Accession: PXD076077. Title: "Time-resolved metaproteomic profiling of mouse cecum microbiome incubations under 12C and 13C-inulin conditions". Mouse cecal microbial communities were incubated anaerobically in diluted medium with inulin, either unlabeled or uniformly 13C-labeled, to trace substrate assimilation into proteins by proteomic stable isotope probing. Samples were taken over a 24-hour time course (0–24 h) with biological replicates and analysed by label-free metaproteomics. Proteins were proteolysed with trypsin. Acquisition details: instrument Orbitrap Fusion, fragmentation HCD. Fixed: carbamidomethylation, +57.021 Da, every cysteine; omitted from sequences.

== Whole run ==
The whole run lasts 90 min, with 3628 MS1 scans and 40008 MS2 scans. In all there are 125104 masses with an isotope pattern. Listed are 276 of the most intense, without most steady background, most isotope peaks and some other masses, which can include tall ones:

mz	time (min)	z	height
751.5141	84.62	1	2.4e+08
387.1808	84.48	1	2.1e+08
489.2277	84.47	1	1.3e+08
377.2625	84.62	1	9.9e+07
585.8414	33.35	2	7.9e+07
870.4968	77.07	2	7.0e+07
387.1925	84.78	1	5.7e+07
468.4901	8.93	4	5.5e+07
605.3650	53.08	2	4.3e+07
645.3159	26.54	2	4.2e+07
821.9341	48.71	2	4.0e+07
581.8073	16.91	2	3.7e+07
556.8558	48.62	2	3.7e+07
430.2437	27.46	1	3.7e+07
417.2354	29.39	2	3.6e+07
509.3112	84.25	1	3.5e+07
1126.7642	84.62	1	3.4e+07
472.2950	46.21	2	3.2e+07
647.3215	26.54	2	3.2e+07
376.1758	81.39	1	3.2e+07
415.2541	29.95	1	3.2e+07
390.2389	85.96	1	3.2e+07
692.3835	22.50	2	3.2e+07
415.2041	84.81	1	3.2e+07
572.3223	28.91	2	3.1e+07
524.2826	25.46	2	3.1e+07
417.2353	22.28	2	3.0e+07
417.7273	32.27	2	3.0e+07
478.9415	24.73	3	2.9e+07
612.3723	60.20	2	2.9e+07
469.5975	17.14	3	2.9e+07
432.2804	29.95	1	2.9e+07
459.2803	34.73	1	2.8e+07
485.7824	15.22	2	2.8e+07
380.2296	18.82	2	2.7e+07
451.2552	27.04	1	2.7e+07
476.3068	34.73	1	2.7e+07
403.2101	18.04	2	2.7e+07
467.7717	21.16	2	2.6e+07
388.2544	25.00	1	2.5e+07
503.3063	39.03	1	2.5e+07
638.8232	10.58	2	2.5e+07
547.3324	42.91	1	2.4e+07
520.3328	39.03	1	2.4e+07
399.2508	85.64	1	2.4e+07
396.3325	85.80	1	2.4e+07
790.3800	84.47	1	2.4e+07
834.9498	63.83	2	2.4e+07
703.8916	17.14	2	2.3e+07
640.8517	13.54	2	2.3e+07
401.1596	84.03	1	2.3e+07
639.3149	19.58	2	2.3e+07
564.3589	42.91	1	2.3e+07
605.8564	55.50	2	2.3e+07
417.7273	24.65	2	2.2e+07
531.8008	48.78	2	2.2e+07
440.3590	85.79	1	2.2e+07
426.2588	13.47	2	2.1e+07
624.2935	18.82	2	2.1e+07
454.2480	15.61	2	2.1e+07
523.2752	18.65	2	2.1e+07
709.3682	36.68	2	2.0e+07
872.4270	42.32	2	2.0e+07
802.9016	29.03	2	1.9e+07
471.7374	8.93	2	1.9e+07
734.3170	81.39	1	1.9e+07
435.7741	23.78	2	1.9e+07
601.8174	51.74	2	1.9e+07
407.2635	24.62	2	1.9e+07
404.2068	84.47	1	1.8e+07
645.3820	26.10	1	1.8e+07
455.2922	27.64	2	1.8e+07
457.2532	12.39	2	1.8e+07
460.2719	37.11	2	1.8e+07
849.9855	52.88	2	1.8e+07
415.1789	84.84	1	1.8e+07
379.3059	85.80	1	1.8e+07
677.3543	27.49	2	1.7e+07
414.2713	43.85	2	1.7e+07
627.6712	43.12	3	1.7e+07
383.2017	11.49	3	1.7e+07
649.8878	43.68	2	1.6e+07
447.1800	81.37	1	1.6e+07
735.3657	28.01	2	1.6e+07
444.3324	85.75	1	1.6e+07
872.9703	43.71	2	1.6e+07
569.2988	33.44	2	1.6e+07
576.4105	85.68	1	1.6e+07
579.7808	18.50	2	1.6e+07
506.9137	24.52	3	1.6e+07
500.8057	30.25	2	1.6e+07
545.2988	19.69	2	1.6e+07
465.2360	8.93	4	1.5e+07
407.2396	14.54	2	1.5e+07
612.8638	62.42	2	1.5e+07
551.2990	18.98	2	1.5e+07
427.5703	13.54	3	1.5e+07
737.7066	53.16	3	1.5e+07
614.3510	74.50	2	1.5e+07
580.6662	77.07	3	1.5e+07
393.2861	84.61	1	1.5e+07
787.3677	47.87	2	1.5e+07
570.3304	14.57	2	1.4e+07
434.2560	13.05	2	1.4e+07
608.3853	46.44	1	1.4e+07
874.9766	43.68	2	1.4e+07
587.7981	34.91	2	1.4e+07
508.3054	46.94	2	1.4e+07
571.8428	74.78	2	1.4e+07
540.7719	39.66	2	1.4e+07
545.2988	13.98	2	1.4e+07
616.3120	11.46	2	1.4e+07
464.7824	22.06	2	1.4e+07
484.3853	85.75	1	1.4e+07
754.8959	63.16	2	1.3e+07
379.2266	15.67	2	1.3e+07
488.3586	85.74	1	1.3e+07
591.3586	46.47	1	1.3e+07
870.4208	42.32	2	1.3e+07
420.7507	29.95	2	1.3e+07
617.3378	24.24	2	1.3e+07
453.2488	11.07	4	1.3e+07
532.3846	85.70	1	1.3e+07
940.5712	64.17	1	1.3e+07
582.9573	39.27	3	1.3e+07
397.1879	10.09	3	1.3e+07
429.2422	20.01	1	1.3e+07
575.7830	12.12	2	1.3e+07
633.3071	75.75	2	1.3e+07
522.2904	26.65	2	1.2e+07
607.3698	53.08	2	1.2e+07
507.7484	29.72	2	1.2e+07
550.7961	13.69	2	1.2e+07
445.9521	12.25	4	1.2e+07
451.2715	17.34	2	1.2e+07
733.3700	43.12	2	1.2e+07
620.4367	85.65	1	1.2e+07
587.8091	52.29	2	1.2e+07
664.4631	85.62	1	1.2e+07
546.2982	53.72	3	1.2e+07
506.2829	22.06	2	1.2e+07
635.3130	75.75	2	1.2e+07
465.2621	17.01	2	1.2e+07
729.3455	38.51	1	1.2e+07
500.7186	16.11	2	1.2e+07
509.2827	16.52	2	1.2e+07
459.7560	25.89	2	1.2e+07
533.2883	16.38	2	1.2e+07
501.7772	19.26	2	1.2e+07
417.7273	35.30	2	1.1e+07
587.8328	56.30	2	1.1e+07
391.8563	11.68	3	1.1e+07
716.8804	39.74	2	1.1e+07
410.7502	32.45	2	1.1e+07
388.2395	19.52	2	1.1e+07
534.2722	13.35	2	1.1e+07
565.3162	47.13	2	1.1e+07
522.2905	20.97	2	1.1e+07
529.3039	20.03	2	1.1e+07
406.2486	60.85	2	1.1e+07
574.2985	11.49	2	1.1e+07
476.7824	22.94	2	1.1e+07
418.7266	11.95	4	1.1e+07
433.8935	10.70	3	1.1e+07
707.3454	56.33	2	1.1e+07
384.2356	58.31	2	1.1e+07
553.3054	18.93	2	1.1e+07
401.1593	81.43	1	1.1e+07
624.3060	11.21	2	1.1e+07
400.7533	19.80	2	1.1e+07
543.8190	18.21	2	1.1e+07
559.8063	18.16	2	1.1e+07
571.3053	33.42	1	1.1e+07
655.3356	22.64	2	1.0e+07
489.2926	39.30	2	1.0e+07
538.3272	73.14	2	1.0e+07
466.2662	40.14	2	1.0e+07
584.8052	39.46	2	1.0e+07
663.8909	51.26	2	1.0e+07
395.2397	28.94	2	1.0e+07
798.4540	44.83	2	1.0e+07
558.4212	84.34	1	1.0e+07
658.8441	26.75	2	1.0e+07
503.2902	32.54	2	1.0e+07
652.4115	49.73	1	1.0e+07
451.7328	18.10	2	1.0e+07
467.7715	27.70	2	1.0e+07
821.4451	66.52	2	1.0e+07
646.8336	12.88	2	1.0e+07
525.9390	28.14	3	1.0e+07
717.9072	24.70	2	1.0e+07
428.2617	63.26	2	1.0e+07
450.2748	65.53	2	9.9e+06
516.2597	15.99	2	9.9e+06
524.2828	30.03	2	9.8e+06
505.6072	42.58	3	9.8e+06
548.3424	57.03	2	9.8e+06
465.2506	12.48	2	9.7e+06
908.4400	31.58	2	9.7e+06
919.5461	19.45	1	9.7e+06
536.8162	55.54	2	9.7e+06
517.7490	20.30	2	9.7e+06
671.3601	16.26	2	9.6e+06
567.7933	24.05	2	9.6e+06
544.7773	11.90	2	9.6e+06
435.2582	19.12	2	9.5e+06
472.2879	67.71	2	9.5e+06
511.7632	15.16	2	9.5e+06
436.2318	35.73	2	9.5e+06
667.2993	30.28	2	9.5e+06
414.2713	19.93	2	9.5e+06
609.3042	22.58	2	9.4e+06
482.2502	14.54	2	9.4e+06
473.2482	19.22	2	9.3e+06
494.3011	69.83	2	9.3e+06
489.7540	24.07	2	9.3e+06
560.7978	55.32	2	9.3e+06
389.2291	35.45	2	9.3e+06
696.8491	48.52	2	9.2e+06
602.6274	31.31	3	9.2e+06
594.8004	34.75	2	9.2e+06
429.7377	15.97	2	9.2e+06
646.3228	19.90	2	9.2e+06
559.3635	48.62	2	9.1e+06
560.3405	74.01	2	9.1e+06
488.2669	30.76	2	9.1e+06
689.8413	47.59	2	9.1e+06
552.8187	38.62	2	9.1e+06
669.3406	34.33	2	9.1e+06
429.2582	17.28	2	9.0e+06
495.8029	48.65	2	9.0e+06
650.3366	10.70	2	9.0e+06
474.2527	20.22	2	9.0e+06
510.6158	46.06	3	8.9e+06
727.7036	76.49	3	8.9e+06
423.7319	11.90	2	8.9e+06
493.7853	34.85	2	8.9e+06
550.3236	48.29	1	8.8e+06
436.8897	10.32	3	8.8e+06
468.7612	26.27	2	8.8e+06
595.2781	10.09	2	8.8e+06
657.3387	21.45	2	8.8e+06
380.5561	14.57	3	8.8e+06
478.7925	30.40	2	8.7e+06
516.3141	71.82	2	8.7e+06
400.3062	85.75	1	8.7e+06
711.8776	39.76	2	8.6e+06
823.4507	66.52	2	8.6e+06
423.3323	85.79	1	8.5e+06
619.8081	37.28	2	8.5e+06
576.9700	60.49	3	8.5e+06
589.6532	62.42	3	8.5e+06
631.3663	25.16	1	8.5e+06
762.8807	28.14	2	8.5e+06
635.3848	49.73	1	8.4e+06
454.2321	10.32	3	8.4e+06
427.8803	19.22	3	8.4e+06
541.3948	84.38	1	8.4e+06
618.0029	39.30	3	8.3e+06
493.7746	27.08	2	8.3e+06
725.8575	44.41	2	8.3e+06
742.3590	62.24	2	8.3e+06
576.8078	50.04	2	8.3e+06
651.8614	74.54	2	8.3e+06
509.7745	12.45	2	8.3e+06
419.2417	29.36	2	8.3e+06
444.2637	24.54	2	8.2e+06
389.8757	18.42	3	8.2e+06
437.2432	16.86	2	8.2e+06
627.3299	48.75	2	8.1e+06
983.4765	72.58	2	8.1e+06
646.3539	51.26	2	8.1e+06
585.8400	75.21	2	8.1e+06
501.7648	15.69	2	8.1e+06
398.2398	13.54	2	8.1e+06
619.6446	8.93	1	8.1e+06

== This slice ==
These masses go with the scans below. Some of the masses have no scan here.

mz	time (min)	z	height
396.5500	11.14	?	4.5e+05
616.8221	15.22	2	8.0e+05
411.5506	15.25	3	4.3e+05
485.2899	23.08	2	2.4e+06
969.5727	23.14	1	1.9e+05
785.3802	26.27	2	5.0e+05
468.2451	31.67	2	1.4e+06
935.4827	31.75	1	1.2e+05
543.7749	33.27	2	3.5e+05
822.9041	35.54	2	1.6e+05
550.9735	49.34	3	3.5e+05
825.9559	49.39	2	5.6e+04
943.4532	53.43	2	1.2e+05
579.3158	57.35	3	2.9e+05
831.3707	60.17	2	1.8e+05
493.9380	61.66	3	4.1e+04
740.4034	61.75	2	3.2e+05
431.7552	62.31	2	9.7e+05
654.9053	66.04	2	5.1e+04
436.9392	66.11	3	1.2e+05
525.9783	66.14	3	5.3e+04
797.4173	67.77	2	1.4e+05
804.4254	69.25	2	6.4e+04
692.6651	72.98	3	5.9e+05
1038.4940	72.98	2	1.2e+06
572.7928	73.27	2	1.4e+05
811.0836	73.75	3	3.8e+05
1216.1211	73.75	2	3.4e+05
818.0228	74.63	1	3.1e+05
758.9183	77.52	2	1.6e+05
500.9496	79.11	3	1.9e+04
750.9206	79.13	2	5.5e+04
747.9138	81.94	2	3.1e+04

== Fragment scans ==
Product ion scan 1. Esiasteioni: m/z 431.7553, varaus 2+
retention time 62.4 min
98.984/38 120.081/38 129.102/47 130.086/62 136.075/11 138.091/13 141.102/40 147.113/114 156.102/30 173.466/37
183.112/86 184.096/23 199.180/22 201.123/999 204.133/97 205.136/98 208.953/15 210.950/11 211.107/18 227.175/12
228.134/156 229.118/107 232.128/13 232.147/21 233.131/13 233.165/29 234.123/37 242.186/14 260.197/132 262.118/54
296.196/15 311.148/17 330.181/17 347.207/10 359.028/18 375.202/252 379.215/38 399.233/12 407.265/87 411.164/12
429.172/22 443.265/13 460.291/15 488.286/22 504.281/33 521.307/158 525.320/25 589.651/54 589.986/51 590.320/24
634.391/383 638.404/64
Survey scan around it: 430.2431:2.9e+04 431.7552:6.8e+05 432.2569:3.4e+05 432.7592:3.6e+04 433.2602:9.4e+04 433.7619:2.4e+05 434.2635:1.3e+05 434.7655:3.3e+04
Top candidate: DLLNFIK - 75%; else EVINFIK - 20%
Peaks accounted for, assuming the first: y1+ = 147.11; y2+ = 260.20; y3+ = 407.27; y4+ = 521.31; y5+ = 634.39; b2+ = 229.12; y1-H2O+ = 129.10; y1-NH3+ = 130.09; y2-H2O+ = 242.19; y4-NH3+ = 504.28; b2-H2O+ = 211.11; a2+ = 201.12; int LL-CO = 199.18; int LL = 227.18; int LN = 228.13; int NF-CO = 234.12; int NF = 262.12; int LNF = 375.20; int LLNF = 488.29; immonium F = 120.08

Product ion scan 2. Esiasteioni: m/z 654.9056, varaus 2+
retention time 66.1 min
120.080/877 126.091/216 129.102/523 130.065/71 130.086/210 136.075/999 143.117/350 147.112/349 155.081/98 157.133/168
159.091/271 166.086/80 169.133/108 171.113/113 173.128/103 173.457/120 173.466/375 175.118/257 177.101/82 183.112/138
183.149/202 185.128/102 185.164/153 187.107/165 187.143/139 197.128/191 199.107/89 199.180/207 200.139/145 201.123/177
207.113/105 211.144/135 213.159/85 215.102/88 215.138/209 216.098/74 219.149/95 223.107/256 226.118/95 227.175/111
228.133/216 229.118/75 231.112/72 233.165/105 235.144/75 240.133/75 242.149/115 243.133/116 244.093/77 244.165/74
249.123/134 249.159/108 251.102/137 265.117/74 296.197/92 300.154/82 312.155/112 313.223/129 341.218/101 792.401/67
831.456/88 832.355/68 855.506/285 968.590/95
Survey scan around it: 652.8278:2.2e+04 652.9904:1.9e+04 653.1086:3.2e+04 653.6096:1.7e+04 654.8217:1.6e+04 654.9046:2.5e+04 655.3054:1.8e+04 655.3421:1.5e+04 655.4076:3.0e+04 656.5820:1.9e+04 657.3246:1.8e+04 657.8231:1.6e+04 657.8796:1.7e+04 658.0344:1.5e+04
Top candidate: GLGILPLHTIFK - 90%
Peaks accounted for: y1+ = 147.11; y7+ = 855.51; y8+ = 968.59; b2+ = 171.11; b3+ = 228.13; b4+ = 341.22; y1-H2O+ = 129.10; y1-NH3+ = 130.09; a2+ = 143.12; a3+ = 200.14; a4+ = 313.22; immonium F = 120.08

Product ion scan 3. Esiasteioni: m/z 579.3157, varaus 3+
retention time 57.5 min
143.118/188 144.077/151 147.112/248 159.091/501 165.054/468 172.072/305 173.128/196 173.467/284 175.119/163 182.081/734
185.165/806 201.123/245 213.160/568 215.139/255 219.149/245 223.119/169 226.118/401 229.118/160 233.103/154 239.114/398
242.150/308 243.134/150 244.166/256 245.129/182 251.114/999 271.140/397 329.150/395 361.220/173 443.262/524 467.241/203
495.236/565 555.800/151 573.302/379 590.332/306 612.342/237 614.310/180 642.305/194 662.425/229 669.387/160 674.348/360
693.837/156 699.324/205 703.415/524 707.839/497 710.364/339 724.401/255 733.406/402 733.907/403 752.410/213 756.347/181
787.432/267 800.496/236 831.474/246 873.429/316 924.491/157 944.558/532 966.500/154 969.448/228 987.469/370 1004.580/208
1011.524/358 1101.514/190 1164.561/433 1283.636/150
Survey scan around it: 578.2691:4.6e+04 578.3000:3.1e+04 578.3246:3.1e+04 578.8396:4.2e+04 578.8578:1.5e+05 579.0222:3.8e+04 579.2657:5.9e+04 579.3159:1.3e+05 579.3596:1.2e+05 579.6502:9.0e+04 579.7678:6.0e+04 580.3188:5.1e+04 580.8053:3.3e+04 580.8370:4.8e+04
Top candidate: none found
Several fragments fit a peptide of similar m/z: IVLQLFPQAK (2+, m/z 578.86): y1+ = 147.11; b2+ = 213.16; y4+ = 443.26; y5+ = 590.33; y6+ = 703.42; y7+ = 831.47; y8+ = 944.56

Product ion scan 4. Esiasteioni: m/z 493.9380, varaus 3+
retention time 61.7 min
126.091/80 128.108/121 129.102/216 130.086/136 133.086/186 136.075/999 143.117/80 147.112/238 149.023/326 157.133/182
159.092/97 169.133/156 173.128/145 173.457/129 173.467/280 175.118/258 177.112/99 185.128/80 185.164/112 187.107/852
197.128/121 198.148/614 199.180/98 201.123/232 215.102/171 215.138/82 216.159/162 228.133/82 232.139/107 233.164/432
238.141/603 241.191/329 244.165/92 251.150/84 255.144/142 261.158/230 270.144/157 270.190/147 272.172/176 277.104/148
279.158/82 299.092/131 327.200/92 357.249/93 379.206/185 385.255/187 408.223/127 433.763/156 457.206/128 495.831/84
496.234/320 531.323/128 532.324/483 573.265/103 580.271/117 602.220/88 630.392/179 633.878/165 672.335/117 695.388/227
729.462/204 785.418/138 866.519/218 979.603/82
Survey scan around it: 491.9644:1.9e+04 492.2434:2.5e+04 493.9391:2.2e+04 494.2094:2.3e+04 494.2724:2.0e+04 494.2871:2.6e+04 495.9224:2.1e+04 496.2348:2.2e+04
Top candidate: VPPSYQLYFIPR - 99%
Peaks accounted for: y1+ = 175.12; y2+ = 272.17; y3+ = 385.26; y4+ = 532.32; y5+ = 695.39; b2+ = 197.13; b6+ = 672.34; b7+ = 785.42; y2-NH3+ = 255.14; a2+ = 169.13; int PPSYQ = 573.27; immonium Y = 136.08

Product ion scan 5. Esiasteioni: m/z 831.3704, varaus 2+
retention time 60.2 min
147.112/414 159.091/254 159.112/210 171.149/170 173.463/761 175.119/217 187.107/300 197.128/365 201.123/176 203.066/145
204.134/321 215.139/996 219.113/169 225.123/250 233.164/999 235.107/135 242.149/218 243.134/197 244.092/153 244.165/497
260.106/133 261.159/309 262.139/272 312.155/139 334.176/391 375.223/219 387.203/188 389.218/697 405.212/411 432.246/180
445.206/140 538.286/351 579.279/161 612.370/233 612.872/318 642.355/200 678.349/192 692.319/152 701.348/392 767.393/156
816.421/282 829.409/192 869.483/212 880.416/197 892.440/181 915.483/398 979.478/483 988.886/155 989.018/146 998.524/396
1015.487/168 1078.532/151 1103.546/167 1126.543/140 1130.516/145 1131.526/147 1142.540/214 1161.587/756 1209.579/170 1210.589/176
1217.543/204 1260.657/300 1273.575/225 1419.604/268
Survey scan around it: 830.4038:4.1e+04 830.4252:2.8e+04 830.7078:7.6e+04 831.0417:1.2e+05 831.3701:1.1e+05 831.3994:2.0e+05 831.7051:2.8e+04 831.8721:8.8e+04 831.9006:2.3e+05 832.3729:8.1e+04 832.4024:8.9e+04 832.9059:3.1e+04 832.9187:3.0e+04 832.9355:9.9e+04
Top candidate: ELSDSDWQYYLDK - 99%
Peaks accounted for: y1+ = 147.11; y2+ = 262.14; y3+ = 375.22; y4+ = 538.29; y5+ = 701.35; y6+ = 829.41; y7+ = 1015.49; y8+ = 1130.52; y9+ = 1217.54; y11+ = 1419.60; b2+ = 243.13; b2-H2O+ = 225.12; b3-H2O+ = 312.16; a2+ = 215.14; immonium W = 159.09; y8+ isotope = 1131.53

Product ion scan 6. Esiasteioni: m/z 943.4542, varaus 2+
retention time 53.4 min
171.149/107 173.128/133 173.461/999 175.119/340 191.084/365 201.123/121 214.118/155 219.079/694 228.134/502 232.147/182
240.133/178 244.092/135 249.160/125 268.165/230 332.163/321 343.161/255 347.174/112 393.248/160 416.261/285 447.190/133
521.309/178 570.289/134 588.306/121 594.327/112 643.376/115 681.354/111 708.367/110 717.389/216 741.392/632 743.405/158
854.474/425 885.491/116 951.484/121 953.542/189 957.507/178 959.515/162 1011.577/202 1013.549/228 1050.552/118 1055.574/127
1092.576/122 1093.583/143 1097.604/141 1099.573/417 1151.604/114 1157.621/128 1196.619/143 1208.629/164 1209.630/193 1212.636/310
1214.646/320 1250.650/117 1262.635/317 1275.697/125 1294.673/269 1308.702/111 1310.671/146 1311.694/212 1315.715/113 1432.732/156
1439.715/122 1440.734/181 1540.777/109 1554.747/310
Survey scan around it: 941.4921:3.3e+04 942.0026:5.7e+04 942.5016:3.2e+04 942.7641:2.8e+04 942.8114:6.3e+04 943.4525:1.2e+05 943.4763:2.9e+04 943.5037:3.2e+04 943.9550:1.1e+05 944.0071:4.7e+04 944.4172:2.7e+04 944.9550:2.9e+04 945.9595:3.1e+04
Top candidate: M(ox)ALDENNEVIGYQFVK - 99%
Peaks accounted for: y3+ = 393.25; y4+ = 521.31; y6+ = 741.39; y7+ = 854.47; y8+ = 953.54; y10+ = 1196.62; y11+ = 1310.67; y12+ = 1439.72; y13+ = 1554.75; b2+ = 219.08; b3+ = 332.16; b4+ = 447.19; b3-CH4SO+ = 268.17; a2+ = 191.08; int NEV = 343.16

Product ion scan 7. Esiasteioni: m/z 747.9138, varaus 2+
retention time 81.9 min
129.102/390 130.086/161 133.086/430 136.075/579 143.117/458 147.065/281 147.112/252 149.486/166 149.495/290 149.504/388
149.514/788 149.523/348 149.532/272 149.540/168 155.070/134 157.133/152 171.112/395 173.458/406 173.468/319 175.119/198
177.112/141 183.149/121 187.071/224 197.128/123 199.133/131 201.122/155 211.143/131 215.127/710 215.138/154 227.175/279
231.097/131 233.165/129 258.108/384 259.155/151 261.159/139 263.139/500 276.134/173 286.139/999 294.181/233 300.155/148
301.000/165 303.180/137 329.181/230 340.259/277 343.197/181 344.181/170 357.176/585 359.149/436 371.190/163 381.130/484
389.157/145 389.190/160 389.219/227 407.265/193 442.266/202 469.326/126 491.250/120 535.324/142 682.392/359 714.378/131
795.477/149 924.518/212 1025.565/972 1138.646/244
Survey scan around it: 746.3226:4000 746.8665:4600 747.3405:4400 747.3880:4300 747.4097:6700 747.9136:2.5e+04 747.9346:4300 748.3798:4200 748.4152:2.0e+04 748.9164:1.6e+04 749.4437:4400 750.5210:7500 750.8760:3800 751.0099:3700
Top candidate: no peptide assigned

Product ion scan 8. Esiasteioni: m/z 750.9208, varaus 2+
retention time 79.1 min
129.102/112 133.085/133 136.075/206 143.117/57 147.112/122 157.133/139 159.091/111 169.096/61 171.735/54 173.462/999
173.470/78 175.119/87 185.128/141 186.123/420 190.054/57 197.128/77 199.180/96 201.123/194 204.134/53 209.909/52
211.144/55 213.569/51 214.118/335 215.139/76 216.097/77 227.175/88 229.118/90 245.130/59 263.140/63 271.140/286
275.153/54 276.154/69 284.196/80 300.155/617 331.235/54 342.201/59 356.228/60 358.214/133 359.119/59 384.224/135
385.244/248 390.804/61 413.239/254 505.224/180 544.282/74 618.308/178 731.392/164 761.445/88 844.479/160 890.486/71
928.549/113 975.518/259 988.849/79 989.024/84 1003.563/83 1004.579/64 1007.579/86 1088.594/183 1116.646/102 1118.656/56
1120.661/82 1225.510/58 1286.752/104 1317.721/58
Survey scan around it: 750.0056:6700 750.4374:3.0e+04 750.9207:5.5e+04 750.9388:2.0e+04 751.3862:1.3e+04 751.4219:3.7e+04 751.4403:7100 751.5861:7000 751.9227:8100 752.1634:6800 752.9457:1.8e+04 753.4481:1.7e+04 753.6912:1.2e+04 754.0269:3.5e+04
Top candidate: LADIIMILINDEK - 99%
Peaks accounted for: y1+ = 147.11; y2+ = 276.15; y4+ = 505.22; y5+ = 618.31; y6+ = 731.39; y7+ = 844.48; y8+ = 975.52; y9+ = 1088.59; b2+ = 185.13; b3+ = 300.16; b4+ = 413.24; y1-H2O+ = 129.10; a2+ = 157.13; a4+ = 385.24; int DII = 342.20; int IIM = 358.21; int NDE = 359.12

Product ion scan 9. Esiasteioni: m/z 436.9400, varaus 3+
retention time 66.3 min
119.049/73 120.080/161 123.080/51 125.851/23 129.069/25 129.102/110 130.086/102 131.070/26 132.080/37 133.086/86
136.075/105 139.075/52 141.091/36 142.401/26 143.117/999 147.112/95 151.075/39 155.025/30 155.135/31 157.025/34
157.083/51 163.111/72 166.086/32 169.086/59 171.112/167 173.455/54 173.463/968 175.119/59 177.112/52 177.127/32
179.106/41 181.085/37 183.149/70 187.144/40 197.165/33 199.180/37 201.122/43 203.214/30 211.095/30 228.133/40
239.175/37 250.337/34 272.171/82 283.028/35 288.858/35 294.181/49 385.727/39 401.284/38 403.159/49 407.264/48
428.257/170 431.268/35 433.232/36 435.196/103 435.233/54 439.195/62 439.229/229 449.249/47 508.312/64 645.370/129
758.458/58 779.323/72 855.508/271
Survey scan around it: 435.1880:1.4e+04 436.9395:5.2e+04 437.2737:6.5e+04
Same neutral mass as scan 2, at another charge and at about the same time. The peaks in common include that scan's b2+, b3+, y1+ and y7+.
Top candidate: GLGILPLHTIFK - 99%
Peaks accounted for: y1+ = 147.11; y2+ = 294.18; y3+ = 407.26; y4+ = 508.31; y5+ = 645.37; y6+ = 758.46; y7+ = 855.51; y7++ = 428.26; b2+ = 171.11; b3+ = 228.13; y1-H2O+ = 129.10; y1-NH3+ = 130.09; a2+ = 143.12; prec-NH3+++ = 431.27; int PLHT = 449.25; immonium F = 120.08

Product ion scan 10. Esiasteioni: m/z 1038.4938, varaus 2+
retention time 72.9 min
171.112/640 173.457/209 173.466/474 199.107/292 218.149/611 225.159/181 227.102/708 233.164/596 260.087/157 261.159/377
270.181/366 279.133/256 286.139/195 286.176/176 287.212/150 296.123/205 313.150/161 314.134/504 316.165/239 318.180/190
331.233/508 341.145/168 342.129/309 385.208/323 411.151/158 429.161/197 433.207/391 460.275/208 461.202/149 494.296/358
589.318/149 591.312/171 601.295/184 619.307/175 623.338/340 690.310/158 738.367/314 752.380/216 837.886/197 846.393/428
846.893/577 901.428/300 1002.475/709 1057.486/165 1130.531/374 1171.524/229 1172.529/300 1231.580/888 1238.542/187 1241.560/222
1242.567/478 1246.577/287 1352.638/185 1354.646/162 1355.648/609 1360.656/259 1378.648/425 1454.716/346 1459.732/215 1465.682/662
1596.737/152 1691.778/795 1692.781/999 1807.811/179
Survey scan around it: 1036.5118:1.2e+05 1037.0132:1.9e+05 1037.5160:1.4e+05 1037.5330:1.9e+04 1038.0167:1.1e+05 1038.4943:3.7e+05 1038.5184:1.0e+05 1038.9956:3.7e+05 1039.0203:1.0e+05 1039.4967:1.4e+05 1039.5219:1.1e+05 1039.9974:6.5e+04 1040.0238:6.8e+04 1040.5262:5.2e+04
Top candidate: GIVDPESFTQTYDEYIAK - 99%
Peaks accounted for: y2+ = 218.15; y3+ = 331.23; y4+ = 494.30; y5+ = 623.34; y6+ = 738.37; y7+ = 901.43; y8+ = 1002.48; y9+ = 1130.53; y10+ = 1231.58; y11+ = 1378.65; y12+ = 1465.68; y14+ = 1691.78; y14++ = 846.39; b2+ = 171.11; b3+ = 270.18; b4+ = 385.21; y14-NH3++ = 837.89; b10-NH3+ = 1057.49; int PE-CO = 199.11; int PE = 227.10; int PES-H2O = 296.12; int PES = 314.13; int DPE = 342.13; int DPES = 429.16; int PESF = 461.20; int PESFTQ = 690.31; y14++ isotope = 846.89; y14+ isotope = 1692.78

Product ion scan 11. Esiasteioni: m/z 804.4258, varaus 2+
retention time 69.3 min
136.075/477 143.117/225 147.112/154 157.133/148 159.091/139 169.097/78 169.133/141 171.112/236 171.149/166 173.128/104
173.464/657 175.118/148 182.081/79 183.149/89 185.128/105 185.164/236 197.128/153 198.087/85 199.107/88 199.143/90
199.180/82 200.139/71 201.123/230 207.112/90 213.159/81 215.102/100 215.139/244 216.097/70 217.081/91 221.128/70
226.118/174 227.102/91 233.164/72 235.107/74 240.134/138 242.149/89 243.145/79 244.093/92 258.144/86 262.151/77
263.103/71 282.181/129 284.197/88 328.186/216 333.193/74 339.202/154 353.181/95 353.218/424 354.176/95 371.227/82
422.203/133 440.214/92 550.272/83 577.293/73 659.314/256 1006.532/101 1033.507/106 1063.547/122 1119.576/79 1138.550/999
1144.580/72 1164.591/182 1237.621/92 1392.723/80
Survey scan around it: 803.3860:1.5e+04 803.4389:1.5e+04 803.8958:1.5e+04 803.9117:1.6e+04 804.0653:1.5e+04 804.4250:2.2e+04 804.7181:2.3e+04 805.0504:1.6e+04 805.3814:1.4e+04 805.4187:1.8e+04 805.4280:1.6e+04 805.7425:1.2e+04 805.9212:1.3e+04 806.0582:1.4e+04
Top candidate: no confident match

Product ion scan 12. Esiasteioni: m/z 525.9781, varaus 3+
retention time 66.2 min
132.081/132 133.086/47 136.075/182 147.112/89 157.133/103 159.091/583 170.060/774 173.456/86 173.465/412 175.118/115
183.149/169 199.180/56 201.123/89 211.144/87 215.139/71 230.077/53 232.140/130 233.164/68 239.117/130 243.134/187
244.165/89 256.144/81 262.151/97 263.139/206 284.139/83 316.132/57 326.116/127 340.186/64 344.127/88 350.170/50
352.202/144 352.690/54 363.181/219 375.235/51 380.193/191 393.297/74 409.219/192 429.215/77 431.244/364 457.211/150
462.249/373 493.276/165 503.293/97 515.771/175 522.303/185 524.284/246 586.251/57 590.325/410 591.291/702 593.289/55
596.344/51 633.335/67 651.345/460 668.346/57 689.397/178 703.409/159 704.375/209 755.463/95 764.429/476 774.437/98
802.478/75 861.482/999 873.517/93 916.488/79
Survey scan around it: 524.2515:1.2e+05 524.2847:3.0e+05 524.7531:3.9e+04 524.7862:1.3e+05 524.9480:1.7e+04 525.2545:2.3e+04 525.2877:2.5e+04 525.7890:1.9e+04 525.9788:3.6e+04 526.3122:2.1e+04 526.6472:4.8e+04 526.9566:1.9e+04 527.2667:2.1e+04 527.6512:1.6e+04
Top candidate: ELHIPVIALSQLSR - 98%
Peaks accounted for: y1+ = 175.12; y2+ = 262.15; y3+ = 375.24; y4+ = 503.29; y6+ = 703.41; b2+ = 243.13; b3+ = 380.19; b4+ = 493.28; b5+ = 590.33; b6+ = 689.40; b7+ = 802.48; b8+ = 873.52; a2+ = 215.14

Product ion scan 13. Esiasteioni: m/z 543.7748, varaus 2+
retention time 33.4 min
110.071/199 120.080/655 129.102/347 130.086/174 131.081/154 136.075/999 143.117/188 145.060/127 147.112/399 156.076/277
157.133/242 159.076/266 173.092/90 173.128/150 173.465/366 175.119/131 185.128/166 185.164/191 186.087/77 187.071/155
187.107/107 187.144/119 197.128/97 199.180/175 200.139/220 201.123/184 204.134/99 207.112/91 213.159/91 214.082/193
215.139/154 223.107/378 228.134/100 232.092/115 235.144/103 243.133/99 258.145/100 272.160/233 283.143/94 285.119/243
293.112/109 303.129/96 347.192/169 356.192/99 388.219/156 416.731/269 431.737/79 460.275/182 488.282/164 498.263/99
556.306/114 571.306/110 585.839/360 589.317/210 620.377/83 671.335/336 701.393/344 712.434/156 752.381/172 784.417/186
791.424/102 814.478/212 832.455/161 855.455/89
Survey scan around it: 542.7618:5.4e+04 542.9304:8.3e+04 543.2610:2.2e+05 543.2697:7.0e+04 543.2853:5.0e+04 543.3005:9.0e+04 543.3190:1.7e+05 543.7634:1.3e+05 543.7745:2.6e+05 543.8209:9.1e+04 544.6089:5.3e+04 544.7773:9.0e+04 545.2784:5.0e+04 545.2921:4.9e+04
Top candidate: SGSAIDSISLH - 99%
Peaks accounted for: y1+ = 156.08; y3+ = 356.19; y5+ = 556.31; y6+ = 671.34; y7+ = 784.42; y8+ = 855.46; b2+ = 145.06; b3+ = 232.09; b4+ = 303.13; b3-H2O+ = 214.08; b4-H2O+ = 285.12; immonium H = 110.07

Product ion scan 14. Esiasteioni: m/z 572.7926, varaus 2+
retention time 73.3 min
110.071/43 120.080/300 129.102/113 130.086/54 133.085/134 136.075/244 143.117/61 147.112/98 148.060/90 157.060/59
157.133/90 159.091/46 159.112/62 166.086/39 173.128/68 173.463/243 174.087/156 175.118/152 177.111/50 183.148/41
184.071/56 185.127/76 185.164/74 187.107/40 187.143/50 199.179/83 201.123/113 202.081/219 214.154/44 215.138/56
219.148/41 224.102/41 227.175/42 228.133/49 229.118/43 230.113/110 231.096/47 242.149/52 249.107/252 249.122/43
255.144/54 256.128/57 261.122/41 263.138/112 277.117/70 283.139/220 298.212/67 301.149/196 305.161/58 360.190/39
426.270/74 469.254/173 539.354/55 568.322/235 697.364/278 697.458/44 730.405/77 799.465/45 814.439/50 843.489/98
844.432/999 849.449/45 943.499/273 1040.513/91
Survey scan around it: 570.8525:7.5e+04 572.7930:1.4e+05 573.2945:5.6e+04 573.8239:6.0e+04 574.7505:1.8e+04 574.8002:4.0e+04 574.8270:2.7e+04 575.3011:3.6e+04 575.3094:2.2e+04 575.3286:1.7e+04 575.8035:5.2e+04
Top candidate: NSVFEVFFR - 99%
Peaks accounted for: y1+ = 175.12; y3+ = 469.25; y4+ = 568.32; y5+ = 697.36; y6+ = 844.43; y7+ = 943.50; b2+ = 202.08; b3+ = 301.15; y2-NH3+ = 305.16; b2-H2O+ = 184.07; b3-H2O+ = 283.14; a2+ = 174.09; int SV-CO = 159.11; int SV = 187.11; int EV-CO = 201.12; int EV = 229.12; int FE-CO = 249.12; int FE = 277.12; immonium F = 120.08

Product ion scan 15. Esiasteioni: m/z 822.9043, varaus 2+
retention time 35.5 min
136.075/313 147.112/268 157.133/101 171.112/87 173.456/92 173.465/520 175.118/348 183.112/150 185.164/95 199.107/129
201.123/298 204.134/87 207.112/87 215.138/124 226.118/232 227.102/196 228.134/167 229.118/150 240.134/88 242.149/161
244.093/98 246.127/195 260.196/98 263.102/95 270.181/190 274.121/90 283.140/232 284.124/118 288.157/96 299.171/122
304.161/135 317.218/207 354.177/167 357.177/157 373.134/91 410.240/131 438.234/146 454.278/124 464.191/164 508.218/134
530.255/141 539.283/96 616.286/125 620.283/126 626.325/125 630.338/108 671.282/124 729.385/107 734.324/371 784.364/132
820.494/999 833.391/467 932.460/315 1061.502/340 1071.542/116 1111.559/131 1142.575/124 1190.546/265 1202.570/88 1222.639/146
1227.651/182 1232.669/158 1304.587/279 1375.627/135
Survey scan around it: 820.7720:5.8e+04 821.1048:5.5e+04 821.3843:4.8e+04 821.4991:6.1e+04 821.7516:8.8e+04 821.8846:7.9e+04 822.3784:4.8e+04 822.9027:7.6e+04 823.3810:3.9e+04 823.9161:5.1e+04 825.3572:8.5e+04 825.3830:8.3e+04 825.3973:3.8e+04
Top candidate: VGLANEEVVNGVCER - 99%
Peaks accounted for: y1+ = 175.12; y2+ = 304.16; y3+ = 464.19; y5+ = 620.28; y6+ = 734.32; y7+ = 833.39; y8+ = 932.46; y9+ = 1061.50; y10+ = 1190.55; y11+ = 1304.59; y12+ = 1375.63; b3+ = 270.18; b5-NH3+ = 438.23; int GLA = 242.15; int LAN = 299.17; int NEE = 373.13

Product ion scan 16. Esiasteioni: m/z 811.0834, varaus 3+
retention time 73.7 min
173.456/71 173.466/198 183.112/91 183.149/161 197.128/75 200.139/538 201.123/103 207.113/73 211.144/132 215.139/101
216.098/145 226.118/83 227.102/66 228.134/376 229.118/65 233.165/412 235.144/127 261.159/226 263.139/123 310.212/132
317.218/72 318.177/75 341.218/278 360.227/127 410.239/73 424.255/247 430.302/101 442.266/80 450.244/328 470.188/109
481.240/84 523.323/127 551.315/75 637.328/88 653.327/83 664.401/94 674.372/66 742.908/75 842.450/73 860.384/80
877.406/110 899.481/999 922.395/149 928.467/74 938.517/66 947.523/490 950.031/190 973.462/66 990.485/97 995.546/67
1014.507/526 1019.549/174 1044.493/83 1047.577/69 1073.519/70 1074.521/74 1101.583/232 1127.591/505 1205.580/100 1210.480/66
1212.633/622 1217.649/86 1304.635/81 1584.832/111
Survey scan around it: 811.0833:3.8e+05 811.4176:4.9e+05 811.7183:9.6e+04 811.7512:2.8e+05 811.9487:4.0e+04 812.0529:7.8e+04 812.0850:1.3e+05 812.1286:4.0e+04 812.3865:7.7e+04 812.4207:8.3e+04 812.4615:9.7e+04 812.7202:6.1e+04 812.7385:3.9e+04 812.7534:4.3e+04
Top candidate: FITDQNTGLTNVLDPQEDLGIK - 90%
Peaks accounted for: y3+ = 317.22; y4+ = 430.30; y6+ = 674.37; y8+ = 899.48; y8++ = 450.24; y9+ = 1014.51; y10+ = 1127.59; b2+ = 261.16; b8+ = 877.41; b9+ = 990.49; b11+ = 1205.58; b12+ = 1304.64; b8-NH3+ = 860.38; b9-NH3+ = 973.46; b10-H2O+ = 1073.52; a2+ = 233.17; int DPQE = 470.19; b10-H2O+ isotope = 1074.52

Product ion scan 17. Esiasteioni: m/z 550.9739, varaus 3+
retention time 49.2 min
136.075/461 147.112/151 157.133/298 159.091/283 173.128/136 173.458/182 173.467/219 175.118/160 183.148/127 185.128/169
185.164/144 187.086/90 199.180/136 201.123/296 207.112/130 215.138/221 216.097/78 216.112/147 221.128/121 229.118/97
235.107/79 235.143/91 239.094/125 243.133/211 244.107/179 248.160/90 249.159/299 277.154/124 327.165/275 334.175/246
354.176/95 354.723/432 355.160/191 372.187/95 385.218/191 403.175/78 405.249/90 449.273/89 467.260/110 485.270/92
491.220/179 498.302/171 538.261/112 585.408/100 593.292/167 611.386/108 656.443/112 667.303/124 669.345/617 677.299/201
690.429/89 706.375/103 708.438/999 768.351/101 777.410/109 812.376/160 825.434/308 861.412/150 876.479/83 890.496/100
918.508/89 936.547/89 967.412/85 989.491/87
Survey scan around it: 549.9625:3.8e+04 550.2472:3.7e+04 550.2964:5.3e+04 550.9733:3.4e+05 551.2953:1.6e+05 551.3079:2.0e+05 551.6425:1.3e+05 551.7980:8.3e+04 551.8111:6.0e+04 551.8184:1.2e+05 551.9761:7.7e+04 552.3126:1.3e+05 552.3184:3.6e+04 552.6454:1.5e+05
Top candidate: QSGVIETDLPILHTK - 99%
Peaks accounted for: y1+ = 147.11; y2+ = 248.16; y3+ = 385.22; y4+ = 498.30; y5+ = 611.39; y6+ = 708.44; y6++ = 354.72; y8+ = 936.55; b2+ = 216.10; b4+ = 372.19; b5+ = 485.27; y6-H2O+ = 690.43; b4-H2O+ = 354.18; b4-NH3+ = 355.16; b5-H2O+ = 467.26; b8-H2O+ = 812.38

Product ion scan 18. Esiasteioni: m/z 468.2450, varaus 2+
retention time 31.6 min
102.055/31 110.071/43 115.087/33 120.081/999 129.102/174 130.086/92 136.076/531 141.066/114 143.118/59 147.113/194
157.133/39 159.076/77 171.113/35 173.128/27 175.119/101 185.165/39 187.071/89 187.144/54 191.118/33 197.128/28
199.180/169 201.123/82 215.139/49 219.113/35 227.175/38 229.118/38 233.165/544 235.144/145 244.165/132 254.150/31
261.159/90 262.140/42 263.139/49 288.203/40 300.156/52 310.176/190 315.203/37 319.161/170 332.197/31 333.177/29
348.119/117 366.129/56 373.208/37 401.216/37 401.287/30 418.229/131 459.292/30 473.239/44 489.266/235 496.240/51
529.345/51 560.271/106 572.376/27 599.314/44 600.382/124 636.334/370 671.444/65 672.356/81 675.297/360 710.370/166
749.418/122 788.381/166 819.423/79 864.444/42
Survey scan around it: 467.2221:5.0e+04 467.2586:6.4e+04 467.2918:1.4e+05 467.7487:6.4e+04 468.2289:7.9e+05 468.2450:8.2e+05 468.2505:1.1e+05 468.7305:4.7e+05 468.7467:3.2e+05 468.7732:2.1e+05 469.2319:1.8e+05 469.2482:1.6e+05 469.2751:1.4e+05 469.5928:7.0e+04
Top candidate: ADIFAVGDK - 85%; else ADLFVAGDK - 15%
Peaks accounted for, assuming the first: y1+ = 147.11; y2+ = 262.14; y3+ = 319.16; y4+ = 418.23; y5+ = 489.27; y6+ = 636.33; y7+ = 749.42; y8+ = 864.44; b2+ = 187.07; b3+ = 300.16; y1-H2O+ = 129.10; y1-NH3+ = 130.09; b6-H2O+ = 599.31; a2+ = 159.08; int IFA = 332.20; immonium F = 120.08

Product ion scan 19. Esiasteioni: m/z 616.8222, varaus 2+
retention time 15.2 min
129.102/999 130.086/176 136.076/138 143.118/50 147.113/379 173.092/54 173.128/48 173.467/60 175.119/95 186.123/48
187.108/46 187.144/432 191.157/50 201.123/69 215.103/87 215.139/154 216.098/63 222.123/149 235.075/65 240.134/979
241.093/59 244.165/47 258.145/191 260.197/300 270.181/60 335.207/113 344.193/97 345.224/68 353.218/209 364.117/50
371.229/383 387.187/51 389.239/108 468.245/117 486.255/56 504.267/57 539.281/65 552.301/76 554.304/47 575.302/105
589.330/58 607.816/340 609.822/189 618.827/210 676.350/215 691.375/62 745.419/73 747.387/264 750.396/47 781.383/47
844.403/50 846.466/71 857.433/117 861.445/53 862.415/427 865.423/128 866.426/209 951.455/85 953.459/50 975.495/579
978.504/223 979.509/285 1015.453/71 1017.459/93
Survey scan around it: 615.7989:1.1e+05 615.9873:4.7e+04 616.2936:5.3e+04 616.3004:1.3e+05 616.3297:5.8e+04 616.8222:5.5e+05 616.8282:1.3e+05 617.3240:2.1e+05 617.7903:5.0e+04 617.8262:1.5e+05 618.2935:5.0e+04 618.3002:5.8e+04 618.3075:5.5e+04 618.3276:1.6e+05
Top candidate: EKLDATADEIK - 99%
Peaks accounted for: y1+ = 147.11; y2+ = 260.20; y3+ = 389.24; y4+ = 504.27; y5+ = 575.30; y6+ = 676.35; y7+ = 747.39; y8+ = 862.42; y9+ = 975.50; y10++ = 552.30; b2+ = 258.15; b3+ = 371.23; b4+ = 486.26; b8+ = 844.40; y1-H2O+ = 129.10; y1-NH3+ = 130.09; b2-H2O+ = 240.13; b3-H2O+ = 353.22; b4-H2O+ = 468.25; b5-H2O+ = 539.28; prec-H2O++ = 607.82; int AT = 173.09

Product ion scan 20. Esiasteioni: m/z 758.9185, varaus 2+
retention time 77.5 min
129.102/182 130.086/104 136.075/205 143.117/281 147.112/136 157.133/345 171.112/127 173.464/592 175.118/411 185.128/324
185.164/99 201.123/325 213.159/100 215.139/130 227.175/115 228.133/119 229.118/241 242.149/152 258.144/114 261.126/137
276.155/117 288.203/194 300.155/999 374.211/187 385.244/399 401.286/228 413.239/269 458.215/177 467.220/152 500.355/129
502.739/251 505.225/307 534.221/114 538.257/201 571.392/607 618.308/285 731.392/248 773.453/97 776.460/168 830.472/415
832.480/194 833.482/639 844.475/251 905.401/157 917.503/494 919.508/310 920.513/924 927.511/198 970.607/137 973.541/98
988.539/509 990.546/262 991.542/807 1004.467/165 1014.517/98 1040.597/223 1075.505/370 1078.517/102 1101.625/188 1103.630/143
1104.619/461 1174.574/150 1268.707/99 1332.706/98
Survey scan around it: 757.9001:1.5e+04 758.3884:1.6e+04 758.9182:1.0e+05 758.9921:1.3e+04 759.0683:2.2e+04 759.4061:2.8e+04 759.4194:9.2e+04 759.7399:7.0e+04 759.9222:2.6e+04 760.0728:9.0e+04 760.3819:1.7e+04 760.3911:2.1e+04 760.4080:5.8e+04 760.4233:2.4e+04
Against scan 8, the neutral mass is about 16.00 Da heavier. Recurring here: that scan's b3+, b4+, y1+, y2+, y4+, y5+, y6+ and y7+.
Top candidate: LADIIM(ox)ILINDEK - 99%
Peaks accounted for: y1+ = 147.11; y2+ = 276.16; y4+ = 505.23; y5+ = 618.31; y6+ = 731.39; y7+ = 844.48; y11+ = 1332.71; b2+ = 185.13; b3+ = 300.16; b4+ = 413.24; y1-H2O+ = 129.10; y1-NH3+ = 130.09; y2-H2O+ = 258.14; y8-CH4SO+ = 927.51; y9-CH4SO+ = 1040.60; y11-CH4SO+ = 1268.71; a2+ = 157.13; a4+ = 385.24; int IIM(ox) = 374.21

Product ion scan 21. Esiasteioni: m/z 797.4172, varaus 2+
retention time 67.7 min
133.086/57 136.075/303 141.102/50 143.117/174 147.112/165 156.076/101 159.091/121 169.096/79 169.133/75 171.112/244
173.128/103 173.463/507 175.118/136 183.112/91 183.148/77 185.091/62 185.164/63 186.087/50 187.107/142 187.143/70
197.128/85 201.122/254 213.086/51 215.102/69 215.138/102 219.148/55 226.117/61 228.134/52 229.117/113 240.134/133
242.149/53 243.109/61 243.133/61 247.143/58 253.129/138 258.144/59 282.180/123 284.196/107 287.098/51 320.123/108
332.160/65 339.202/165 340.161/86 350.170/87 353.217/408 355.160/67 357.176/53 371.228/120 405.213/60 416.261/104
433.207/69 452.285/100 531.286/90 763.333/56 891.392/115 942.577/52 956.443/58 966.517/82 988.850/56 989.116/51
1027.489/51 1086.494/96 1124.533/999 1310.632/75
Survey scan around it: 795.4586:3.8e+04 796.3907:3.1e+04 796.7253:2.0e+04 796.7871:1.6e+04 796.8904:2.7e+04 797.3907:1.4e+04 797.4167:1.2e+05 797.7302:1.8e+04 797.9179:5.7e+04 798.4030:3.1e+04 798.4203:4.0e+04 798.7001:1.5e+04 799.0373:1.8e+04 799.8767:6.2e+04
Top candidate: AVISVPAYFDDLQR - 99%
Peaks accounted for: y1+ = 175.12; y3+ = 416.26; y4+ = 531.29; y7+ = 956.44; y8+ = 1027.49; y9+ = 1124.53; y11+ = 1310.63; b2+ = 171.11; b3+ = 284.20; b4+ = 371.23; b4-H2O+ = 353.22; b5-H2O+ = 452.29; a2+ = 143.12; int PAY = 332.16; int DLQ = 357.18; immonium Y = 136.08

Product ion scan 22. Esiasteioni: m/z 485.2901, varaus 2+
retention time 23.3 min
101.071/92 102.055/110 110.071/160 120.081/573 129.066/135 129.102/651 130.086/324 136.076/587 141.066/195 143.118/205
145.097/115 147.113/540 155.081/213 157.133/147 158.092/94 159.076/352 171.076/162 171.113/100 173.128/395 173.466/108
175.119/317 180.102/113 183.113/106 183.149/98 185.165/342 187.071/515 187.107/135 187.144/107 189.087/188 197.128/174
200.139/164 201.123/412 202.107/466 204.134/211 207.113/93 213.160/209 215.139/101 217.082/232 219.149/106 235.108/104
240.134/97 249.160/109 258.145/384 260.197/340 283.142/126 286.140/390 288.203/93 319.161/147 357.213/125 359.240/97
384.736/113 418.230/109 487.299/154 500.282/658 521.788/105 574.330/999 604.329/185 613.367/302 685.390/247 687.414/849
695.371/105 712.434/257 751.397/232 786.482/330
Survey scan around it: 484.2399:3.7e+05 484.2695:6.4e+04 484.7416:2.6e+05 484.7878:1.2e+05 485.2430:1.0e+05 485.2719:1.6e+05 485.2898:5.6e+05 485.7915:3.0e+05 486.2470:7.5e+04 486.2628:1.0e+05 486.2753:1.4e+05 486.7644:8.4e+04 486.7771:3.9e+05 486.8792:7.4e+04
Top candidate: SGIVLPGQAK - 90%
Peaks accounted for: y1+ = 147.11; y5+ = 500.28; y6+ = 613.37; y7+ = 712.43; b3+ = 258.15; b4+ = 357.21; y1-H2O+ = 129.10; y1-NH3+ = 130.09; y2-H2O+ = 200.14; y2-NH3+ = 201.12; b3-H2O+ = 240.13; immonium Q = 101.07

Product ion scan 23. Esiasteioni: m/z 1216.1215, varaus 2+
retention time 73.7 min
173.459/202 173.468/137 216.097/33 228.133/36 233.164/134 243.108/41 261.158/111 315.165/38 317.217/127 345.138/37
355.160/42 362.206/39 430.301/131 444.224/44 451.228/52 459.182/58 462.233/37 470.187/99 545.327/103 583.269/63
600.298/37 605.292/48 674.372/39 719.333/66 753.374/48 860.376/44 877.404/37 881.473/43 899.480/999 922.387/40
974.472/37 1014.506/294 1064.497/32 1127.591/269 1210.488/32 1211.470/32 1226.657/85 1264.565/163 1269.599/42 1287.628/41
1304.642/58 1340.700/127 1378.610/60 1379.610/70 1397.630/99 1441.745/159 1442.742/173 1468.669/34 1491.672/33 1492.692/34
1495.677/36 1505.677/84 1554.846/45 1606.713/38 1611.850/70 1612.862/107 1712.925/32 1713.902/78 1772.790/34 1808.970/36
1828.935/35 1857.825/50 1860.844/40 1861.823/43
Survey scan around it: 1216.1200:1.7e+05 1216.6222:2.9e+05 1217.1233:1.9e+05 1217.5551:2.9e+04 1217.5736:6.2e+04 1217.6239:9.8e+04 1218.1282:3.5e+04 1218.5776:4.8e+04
The same neutral mass as scan 16, at another charge and at about the same time. Recurring here: scan 16's b8+, b12+, y3+, y4+, y6+, y8+, y9+ and y10+.
Top candidate: FITDQNTGLTNVLDPQEDLGIK - 99%
Peaks accounted for: y3+ = 317.22; y4+ = 430.30; y5+ = 545.33; y6+ = 674.37; y8+ = 899.48; y9+ = 1014.51; y10+ = 1127.59; y11+ = 1226.66; y12+ = 1340.70; y13+ = 1441.75; y15+ = 1611.85; b2+ = 261.16; b3+ = 362.21; b5+ = 605.29; b6+ = 719.33; b8+ = 877.40; b12+ = 1304.64; y8-H2O+ = 881.47; b8-NH3+ = 860.38; b12-NH3+ = 1287.63; a2+ = 233.16; int NT = 216.10; int QN = 243.11; int TNV = 315.17; int TDQ = 345.14; int PQE = 355.16; int TDQN = 459.18; int DPQE = 470.19; int PQEDL = 583.27; y13+ isotope = 1442.74; y15+ isotope = 1612.86

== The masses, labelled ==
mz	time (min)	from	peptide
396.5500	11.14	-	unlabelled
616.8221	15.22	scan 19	EKLDATADEIK
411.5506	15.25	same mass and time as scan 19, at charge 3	EKLDATADEIK
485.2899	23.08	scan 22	SGIVLPGQAK
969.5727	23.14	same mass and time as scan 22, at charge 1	SGIVLPGQAK
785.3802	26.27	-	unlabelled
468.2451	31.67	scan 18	ADIFAVGDK
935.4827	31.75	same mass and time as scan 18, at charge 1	ADIFAVGDK
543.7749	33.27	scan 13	SGSAIDSISLH
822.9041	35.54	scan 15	VGLANEEVVNGVCER
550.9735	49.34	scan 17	QSGVIETDLPILHTK
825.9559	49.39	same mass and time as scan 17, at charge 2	QSGVIETDLPILHTK
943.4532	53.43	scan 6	M(ox)ALDENNEVIGYQFVK
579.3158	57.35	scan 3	unlabelled
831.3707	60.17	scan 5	ELSDSDWQYYLDK
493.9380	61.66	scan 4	VPPSYQLYFIPR
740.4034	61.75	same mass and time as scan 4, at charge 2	VPPSYQLYFIPR
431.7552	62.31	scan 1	DLLNFIK (uncertain)
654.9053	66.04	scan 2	GLGILPLHTIFK
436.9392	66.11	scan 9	GLGILPLHTIFK
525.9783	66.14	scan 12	ELHIPVIALSQLSR
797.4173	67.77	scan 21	AVISVPAYFDDLQR
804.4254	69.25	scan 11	unlabelled
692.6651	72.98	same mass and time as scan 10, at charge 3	GIVDPESFTQTYDEYIAK
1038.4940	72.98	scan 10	GIVDPESFTQTYDEYIAK
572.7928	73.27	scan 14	NSVFEVFFR
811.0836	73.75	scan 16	FITDQNTGLTNVLDPQEDLGIK
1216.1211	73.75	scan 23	FITDQNTGLTNVLDPQEDLGIK
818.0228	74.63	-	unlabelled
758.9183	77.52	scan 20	LADIIM(ox)ILINDEK
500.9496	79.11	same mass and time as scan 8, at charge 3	LADIIMILINDEK
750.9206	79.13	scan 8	LADIIMILINDEK
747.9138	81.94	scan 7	unlabelled